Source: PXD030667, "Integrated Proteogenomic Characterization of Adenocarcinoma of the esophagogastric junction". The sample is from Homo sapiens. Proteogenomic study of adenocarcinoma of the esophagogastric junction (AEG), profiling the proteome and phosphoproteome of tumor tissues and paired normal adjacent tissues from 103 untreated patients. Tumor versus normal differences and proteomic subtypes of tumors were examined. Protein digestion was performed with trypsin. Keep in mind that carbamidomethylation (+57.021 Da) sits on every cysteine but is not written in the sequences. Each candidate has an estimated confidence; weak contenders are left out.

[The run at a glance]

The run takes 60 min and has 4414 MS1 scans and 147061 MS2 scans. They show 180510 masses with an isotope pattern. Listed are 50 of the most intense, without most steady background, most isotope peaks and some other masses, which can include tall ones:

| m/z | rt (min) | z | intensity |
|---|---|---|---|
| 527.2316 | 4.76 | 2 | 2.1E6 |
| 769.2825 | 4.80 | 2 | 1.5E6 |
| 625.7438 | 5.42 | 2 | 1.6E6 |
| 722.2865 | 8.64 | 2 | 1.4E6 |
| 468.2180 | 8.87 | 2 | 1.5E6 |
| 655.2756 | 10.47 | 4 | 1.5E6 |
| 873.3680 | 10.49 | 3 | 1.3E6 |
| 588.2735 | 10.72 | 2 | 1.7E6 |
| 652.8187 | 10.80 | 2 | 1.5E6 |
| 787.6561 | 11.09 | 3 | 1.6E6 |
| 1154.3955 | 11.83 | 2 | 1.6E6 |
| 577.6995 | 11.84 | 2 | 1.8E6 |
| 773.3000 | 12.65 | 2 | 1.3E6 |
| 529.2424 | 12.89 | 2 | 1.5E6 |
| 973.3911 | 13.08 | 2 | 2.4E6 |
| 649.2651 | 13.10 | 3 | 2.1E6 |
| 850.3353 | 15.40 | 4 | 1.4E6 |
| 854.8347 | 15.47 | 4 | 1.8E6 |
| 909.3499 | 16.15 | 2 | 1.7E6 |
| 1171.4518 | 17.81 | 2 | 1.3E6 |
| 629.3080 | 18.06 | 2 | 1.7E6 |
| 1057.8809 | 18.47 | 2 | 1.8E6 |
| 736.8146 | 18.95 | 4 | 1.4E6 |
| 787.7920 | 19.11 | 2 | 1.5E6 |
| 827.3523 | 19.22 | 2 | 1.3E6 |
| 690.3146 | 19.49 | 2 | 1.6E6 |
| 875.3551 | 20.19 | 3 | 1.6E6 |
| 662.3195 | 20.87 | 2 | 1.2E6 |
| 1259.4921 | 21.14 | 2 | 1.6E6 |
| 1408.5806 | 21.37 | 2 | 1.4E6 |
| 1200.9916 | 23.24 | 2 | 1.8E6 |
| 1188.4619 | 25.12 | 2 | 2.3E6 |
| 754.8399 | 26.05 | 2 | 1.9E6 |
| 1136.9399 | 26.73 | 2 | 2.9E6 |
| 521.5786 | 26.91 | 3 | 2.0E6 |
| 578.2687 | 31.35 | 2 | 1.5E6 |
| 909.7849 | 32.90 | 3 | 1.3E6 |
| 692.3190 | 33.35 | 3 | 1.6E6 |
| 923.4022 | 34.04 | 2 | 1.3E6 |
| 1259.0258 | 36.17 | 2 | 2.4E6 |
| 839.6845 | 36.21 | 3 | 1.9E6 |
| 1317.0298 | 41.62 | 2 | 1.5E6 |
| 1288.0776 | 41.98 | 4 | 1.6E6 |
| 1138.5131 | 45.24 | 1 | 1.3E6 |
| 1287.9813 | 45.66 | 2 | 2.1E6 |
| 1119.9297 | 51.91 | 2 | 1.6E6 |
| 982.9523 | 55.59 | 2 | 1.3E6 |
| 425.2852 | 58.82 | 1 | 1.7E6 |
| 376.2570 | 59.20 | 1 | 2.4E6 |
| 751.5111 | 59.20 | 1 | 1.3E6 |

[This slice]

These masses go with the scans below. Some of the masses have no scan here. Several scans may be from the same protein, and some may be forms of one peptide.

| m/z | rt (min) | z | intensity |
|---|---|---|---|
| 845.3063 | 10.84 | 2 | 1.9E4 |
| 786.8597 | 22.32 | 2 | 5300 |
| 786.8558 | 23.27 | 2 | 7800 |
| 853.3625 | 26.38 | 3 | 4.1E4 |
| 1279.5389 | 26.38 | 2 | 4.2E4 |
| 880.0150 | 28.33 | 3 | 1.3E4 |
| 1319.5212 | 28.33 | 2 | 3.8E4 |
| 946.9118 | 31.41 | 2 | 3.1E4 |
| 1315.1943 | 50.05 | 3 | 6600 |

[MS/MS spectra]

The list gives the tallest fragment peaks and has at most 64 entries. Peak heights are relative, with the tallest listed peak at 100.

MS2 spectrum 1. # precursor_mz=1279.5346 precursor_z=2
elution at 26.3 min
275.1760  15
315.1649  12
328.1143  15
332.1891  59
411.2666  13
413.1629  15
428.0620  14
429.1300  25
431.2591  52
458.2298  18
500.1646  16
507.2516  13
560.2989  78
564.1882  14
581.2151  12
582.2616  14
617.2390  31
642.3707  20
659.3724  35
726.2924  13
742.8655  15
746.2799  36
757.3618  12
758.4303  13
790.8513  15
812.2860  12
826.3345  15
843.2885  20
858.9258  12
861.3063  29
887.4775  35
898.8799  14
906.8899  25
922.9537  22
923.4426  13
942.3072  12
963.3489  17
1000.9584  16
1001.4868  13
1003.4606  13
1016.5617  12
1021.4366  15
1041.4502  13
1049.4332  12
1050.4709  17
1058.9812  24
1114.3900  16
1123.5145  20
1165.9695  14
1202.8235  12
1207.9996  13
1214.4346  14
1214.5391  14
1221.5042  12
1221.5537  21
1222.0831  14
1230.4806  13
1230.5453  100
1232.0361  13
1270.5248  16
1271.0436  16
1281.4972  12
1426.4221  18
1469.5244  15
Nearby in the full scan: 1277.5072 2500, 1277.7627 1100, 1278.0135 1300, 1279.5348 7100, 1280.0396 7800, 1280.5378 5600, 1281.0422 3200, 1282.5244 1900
Candidate: VDEDSAEDTQS(ph)NDGKEVVEVGQK
Confidence in the match: 65%
Alternative assignments: VDEDSAEDT(ph)QSNDGKEVVEVGQK (confidence 30%)
The peaks do not settle the modification site.
Fragment assignments (top candidate): {"275.1760": "y2", "315.1649": "y3-NH3", "332.1891": "y3", "431.2591": "y4", "560.2989": "y5", "617.2390": "b6", "659.3724": "y6", "746.2799": "b7", "758.4303": "y7", "843.2885": "b8-H2O", "861.3063": "b8", "887.4775": "y8", "906.8899": "y16^2+", "1001.4868": "y19-H3PO4^2+", "1041.4502": "y19-H2O^2+", "1050.4709": "y19^2+", "1058.9812": "y20-H3PO4^2+", "1123.5145": "y21-H3PO4^2+", "1221.5042": "y22-NH3^2+", "1230.5453": "parent-H3PO4^2+", "1270.5248": "parent-H2O^2+", "1271.0436": "parent-NH3^2+"}

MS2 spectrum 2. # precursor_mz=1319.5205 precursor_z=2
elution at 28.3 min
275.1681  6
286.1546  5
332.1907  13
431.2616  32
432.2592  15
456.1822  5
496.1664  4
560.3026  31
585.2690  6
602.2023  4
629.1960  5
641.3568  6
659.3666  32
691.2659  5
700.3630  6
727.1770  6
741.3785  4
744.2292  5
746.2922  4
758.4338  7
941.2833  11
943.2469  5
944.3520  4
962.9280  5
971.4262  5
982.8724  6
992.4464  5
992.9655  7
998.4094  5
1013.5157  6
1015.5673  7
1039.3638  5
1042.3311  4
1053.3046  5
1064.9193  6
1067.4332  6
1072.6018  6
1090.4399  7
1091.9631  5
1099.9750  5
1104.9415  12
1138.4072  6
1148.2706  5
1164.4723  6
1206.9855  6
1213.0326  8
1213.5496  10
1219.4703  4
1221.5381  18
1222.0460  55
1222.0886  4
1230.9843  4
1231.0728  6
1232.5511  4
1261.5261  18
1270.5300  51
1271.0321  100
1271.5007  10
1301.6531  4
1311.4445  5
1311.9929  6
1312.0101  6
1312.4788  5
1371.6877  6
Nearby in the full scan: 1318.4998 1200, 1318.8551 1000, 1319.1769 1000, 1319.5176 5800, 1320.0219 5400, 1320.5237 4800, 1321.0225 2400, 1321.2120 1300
Candidate: VDEDS(ph)AEDTQS(ph)NDGKEVVEVGQK
Confidence in the match: 60%
Alternative assignments: VDEDSAEDT(ph)QS(ph)NDGKEVVEVGQK (confidence 30%); VDEDS(ph)AEDT(ph)QSNDGKEVVEVGQK (confidence 5%)
The peaks do not settle the modification site.
Fragment assignments (top candidate): {"275.1681": "y2", "332.1907": "y3", "431.2616": "y4", "560.3026": "y5", "641.3568": "y6-H2O", "659.3666": "y6", "758.4338": "y7", "941.2833": "b8", "944.3520": "b9-H3PO4", "962.9280": "y17-NH3^2+", "971.4262": "y17^2+", "1015.5673": "y9", "1042.3311": "b9", "1072.6018": "y10", "1090.4399": "y19^2+", "1104.9415": "b20-H3PO4^2+", "1270.5300": "parent-H3PO4^2+", "1271.0321": "parent-H3PO4^2+ 13C", "1301.6531": "y12"}

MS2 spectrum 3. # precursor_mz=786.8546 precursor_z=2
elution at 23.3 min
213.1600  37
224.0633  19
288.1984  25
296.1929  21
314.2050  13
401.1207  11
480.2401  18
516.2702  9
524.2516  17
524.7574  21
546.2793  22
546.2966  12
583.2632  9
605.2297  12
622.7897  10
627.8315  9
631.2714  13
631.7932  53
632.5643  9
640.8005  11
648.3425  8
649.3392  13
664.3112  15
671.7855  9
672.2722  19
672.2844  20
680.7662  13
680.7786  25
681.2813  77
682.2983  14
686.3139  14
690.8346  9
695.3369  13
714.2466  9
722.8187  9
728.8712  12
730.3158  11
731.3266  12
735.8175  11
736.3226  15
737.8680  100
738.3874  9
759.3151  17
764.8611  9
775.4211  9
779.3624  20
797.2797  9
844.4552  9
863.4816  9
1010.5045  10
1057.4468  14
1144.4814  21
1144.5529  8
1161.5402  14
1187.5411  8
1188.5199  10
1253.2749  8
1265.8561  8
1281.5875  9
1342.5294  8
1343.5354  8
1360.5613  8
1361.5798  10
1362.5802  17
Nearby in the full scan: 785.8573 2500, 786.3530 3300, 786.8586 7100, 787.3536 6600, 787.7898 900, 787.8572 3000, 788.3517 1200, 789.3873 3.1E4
Candidate: IVTDSDS(ph)KTEELR
Confidence in the match: 90%
Alternative assignments: IVTDSDSKT(ph)EELR (confidence 5%)
The peaks do not settle the modification site.
Fragment assignments (top candidate): {"213.1600": "b2", "288.1984": "y2", "296.1929": "b3-H2O", "314.2050": "b3", "480.2401": "y8-H3PO4^2+", "516.2702": "b5", "546.2966": "y4", "631.7932": "y11-H3PO4^2+", "671.7855": "y11-H2O^2+", "672.2722": "y11-NH3^2+", "680.7786": "y11^2+", "730.3158": "y12^2+", "737.8680": "parent-H3PO4^2+", "775.4211": "y6", "844.4552": "y7-H3PO4", "1057.4468": "y8", "1144.4814": "y9", "1161.5402": "y10-H3PO4", "1187.5411": "b11-H3PO4", "1342.5294": "y11-H2O", "1343.5354": "y11-NH3", "1360.5613": "y11"}

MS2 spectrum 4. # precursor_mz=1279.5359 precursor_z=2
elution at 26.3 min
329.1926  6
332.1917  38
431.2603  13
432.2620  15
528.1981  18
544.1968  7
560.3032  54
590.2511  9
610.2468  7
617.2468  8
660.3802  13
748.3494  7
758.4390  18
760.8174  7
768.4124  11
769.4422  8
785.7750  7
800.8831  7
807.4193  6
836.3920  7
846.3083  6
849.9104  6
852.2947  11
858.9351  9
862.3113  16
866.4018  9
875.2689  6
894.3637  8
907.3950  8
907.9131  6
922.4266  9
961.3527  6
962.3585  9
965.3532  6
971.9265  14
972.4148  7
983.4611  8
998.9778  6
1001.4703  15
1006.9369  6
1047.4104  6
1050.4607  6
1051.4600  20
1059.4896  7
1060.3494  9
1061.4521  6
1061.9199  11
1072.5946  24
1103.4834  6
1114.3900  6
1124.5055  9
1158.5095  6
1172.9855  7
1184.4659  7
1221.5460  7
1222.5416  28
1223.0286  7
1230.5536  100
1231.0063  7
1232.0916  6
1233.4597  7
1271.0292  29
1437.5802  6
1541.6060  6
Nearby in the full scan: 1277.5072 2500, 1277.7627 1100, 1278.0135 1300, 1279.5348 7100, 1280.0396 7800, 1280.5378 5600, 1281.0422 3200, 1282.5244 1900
Candidate: VDEDSAEDTQS(ph)NDGKEVVEVGQK
Confidence in the match: 85%
Fragment assignments: {"332.1917": "y3", "431.2603": "y4", "528.1981": "b5-H2O", "560.3032": "y5", "617.2468": "b6", "758.4390": "y7", "922.4266": "y17-H3PO4^2+", "962.3585": "b9", "1001.4703": "y19-H3PO4^2+", "1006.9369": "y18^2+", "1050.4607": "y19^2+", "1072.5946": "y10", "1230.5536": "parent-H3PO4^2+", "1271.0292": "parent-NH3^2+"}

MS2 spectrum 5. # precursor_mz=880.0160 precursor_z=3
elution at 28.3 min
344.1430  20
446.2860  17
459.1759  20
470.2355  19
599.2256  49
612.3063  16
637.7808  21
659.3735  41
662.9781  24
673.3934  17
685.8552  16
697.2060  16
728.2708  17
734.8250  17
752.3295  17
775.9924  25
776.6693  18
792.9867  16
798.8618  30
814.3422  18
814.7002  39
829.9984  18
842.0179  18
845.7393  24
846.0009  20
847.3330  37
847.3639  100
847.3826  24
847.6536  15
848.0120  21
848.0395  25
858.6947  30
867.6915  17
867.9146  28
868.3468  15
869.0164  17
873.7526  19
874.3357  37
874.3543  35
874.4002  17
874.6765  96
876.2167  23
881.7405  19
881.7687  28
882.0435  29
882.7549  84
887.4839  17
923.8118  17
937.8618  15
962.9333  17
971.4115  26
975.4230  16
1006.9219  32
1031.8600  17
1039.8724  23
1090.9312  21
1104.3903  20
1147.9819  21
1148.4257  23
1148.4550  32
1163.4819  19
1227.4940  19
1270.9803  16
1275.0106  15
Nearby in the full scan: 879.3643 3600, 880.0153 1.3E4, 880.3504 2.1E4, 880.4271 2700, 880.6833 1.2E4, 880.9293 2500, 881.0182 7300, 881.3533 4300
Candidate: VDEDS(ph)AEDTQS(ph)NDGKEVVEVGQK
Confidence in the match: 95%
Fragment assignments: {"344.1430": "b3", "459.1759": "b4", "599.2256": "b6-H3PO4", "659.3735": "y6", "685.8552": "y13-H3PO4^2+", "697.2060": "b6", "728.2708": "b7-H3PO4", "734.8250": "y13^2+", "798.8618": "y14^2+", "847.3639": "parent-H3PO4^3+", "874.3357": "parent-NH3^3+", "874.6765": "parent-NH3^3+ 13C", "887.4839": "y8", "971.4115": "y17^2+", "1006.9219": "y18^2+", "1039.8724": "b18^2+", "1104.3903": "b19^2+", "1163.4819": "y21-H3PO4^2+"}

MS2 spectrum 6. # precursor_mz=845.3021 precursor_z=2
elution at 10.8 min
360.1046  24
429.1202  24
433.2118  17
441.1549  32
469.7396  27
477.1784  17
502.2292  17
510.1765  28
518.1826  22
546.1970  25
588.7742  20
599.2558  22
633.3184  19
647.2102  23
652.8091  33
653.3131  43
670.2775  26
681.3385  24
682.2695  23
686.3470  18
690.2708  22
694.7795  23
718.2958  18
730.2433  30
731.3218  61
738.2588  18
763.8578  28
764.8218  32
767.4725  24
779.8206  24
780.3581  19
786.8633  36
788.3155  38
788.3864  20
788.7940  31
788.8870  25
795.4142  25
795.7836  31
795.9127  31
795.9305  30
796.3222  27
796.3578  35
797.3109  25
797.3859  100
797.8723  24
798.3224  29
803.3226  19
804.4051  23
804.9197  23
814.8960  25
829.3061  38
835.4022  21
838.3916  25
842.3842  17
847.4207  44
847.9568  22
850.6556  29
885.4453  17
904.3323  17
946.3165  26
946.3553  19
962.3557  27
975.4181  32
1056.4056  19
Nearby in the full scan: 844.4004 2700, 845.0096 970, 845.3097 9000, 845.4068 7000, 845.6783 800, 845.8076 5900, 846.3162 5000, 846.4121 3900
Candidate: VDEDSAEDTQS(ph)NDGK
Confidence in the match: 95%
Fragment assignments: {"433.2118": "y4", "441.1549": "b4-H2O", "502.2292": "y5-H3PO4", "546.1970": "b5", "731.3218": "y7-H3PO4", "738.2588": "y13^2+", "795.7836": "y14^2+", "796.3222": "parent-H3PO4^2+", "829.3061": "y7", "962.3557": "b9", "975.4181": "y9-H3PO4"}

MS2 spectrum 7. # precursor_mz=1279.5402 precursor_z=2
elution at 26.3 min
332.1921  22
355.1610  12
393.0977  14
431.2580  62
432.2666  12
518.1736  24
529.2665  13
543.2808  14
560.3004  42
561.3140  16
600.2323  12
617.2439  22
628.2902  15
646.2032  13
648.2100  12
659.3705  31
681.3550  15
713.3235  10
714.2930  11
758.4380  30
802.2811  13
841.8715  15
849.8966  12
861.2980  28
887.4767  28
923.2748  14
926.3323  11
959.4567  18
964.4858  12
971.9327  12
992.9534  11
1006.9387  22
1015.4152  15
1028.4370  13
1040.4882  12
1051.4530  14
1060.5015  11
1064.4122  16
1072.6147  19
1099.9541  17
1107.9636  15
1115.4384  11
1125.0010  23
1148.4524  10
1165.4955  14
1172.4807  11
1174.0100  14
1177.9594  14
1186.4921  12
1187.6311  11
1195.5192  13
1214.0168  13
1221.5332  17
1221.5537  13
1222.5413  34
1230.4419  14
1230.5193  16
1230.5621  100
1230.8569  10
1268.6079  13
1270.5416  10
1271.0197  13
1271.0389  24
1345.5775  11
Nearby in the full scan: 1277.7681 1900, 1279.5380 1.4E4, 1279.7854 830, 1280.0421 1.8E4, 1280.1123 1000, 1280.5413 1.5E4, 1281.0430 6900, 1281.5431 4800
The same precursor as scan 4 and at about the same time. The peaks in common include scan 4's b6, y3, y4, y5, y7, y10 and y18^2+.
Candidate: VDEDSAEDTQS(ph)NDGKEVVEVGQK
Confidence in the match: 70%
Alternative assignments: VDEDSAEDT(ph)QSNDGKEVVEVGQK (confidence 25%)
The peaks do not settle the modification site.
Fragment assignments (top candidate): {"332.1921": "y3", "431.2580": "y4", "543.2808": "y5-NH3", "560.3004": "y5", "617.2439": "b6", "659.3705": "y6", "758.4380": "y7", "861.2980": "b8", "887.4767": "y8", "1006.9387": "y18^2+", "1015.4152": "b19-H3PO4^2+", "1064.4122": "b19^2+", "1072.6147": "y10", "1107.9636": "y20^2+", "1172.4807": "y21^2+", "1187.6311": "y11", "1230.5621": "parent-H3PO4^2+", "1270.5416": "parent-H2O^2+", "1271.0197": "parent-NH3^2+", "1271.0389": "parent-H2O^2+ 13C"}

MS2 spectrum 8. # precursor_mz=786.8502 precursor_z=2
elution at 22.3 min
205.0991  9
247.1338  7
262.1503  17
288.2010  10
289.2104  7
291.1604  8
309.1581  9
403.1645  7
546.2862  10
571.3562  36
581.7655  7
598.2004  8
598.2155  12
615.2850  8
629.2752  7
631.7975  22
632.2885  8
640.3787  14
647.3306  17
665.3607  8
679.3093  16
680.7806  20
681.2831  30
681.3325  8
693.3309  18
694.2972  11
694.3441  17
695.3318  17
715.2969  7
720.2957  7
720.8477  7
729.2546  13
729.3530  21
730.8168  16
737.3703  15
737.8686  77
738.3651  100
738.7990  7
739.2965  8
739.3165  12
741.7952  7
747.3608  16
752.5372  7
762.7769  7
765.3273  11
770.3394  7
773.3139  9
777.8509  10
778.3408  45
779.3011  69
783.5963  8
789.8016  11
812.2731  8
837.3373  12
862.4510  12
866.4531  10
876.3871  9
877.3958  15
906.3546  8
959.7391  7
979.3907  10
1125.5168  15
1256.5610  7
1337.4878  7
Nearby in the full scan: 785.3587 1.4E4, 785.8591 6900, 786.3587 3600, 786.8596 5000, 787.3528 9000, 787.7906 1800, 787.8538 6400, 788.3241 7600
Same precursor as scan 3. A modification may sit on another residue here, which would move the fragments between the two sites. Shared peaks include scan 3's y2, y4 and y11^2+.
Candidate: IVTDS(ph)DSKTEELR
Confidence in the match: 55%
Alternative assignments: IVT(ph)DSDSKTEELR (confidence 40%)
The peaks do not settle the modification site.
Fragment assignments (top candidate): {"288.2010": "y2", "546.2862": "y4", "631.7975": "y11-H3PO4^2+", "647.3306": "y5", "680.7806": "y11^2+", "681.2831": "y11^2+ 13C", "681.3325": "y12-H3PO4^2+", "737.8686": "parent-H3PO4^2+", "738.3651": "parent-H3PO4^2+ 13C", "777.8509": "parent-H2O^2+", "778.3408": "parent-NH3^2+", "862.4510": "y7"}

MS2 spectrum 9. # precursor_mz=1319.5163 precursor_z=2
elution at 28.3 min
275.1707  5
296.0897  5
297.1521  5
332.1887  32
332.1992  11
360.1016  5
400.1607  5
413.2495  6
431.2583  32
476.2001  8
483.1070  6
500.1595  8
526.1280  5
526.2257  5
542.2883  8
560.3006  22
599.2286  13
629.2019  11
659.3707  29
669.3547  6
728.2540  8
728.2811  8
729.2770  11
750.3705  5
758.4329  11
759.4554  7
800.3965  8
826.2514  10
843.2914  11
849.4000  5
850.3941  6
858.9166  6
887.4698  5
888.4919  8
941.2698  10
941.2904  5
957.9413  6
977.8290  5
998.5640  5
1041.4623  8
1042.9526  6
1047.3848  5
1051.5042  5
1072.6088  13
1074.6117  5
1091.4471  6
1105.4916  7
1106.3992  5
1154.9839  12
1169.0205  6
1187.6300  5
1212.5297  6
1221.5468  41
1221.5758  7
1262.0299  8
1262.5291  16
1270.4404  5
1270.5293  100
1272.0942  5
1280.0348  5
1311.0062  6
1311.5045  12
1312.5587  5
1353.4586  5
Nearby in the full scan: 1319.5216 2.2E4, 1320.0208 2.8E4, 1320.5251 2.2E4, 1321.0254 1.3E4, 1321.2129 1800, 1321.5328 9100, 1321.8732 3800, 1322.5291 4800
Relative to scan 4, this peptide measures about 79.96 Da heavier. Shared peaks include that scan's y3, y4, y5, y7 and y10.
Candidate: VDEDS(ph)AEDTQS(ph)NDGKEVVEVGQK
Confidence in the match: 55%
Alternative assignments: VDEDS(ph)AEDT(ph)QSNDGKEVVEVGQK (confidence 45%)
The peaks do not settle the modification site.
Fragment assignments (top candidate): {"275.1707": "y2", "332.1887": "y3", "360.1016": "int(DED)", "413.2495": "y4-H2O", "431.2583": "y4", "483.1070": "int(EDS(ph)A)", "542.2883": "y5-H2O", "560.3006": "y5", "599.2286": "b6-H3PO4", "659.3707": "y6", "728.2811": "b7-H3PO4", "758.4329": "y7", "800.3965": "y15-H3PO4^2+", "826.2514": "b7", "843.2914": "b8-H3PO4", "849.4000": "y15^2+", "887.4698": "y8", "941.2698": "b8", "957.9413": "y18-H3PO4^2+", "998.5640": "y9-NH3", "1041.4623": "y19-H3PO4^2+", "1072.6088": "y10", "1187.6300": "y11", "1270.5293": "parent-H3PO4^2+", "1311.0062": "parent-NH3^2+", "1311.5045": "parent-NH3^2+ 13C", "1353.4586": "b12-H3PO4"}

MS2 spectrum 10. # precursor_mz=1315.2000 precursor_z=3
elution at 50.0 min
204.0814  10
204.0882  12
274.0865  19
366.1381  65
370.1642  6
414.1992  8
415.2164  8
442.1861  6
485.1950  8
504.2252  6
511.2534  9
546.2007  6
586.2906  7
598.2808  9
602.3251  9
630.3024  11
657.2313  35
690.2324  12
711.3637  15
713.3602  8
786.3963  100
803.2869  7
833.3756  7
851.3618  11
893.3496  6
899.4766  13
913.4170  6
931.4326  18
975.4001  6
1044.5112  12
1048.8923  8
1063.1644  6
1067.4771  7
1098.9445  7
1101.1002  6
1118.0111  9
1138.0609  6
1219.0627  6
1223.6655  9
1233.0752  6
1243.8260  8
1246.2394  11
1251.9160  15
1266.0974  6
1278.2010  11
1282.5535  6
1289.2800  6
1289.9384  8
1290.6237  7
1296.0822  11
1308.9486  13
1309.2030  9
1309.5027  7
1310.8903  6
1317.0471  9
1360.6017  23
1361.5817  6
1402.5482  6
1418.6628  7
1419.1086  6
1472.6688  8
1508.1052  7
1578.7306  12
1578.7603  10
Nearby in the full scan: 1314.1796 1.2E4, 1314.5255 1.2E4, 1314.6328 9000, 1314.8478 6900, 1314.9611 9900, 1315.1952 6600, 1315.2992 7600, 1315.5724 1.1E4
Candidate: DVISNTSDVIGTCEAADVAQKVDEDS(ph)AEDTQS(ph)NDGK
Confidence in the match: 35%
Alternative assignments: DVISNTSDVIGTCEAADVAQKVDEDS(ph)AEDT(ph)QSNDGK (confidence 10%); DVISNTSDVIGTCEAADVAQKVDEDSAEDT(ph)QS(ph)NDGK (confidence 5%)
The peaks do not settle the modification site.
Fragment assignments (top candidate): {"415.2164": "b4", "511.2534": "b5-H2O", "630.3024": "b6", "913.4170": "b9-H2O", "931.4326": "b9", "975.4001": "y9-H3PO4", "1044.5112": "b10", "1048.8923": "y18^2+", "1243.8260": "y34^3+", "1282.5535": "parent-H3PO4^3+", "1309.2030": "parent-H2O^3+", "1309.5027": "parent-NH3^3+"}

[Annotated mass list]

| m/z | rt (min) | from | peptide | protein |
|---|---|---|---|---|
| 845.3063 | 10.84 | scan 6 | VDEDSAEDTQS(ph)NDGK | SLK |
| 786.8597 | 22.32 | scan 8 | IVTDS(ph)DSKTEELR (site uncertain) | SLK |
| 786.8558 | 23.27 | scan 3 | IVTDSDS(ph)KTEELR (site uncertain) | SLK |
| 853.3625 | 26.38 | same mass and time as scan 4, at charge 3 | VDEDSAEDTQS(ph)NDGKEVVEVGQK | SLK |
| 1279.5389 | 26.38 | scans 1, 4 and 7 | VDEDSAEDTQS(ph)NDGKEVVEVGQK | SLK |
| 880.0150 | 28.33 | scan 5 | VDEDS(ph)AEDTQS(ph)NDGKEVVEVGQK | SLK |
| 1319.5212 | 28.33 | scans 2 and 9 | VDEDS(ph)AEDTQS(ph)NDGKEVVEVGQK (site uncertain) | SLK |
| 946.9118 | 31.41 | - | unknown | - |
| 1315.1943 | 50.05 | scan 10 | DVISNTSDVIGTCEAADVAQKVDEDS(ph)AEDTQS(ph)NDGK (only a guess) | SLK, if the peptide is right |

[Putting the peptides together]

- Scans 1, 2, 3, 4, 5, 6, 7, 8 and 9: 3 peptides of STE20-like serine/threonine-protein kinase (SLK, Q9H2G2). These scans cover residues 561-583 and 812-824 of its 1235 residues. Scan 10 may belong here too.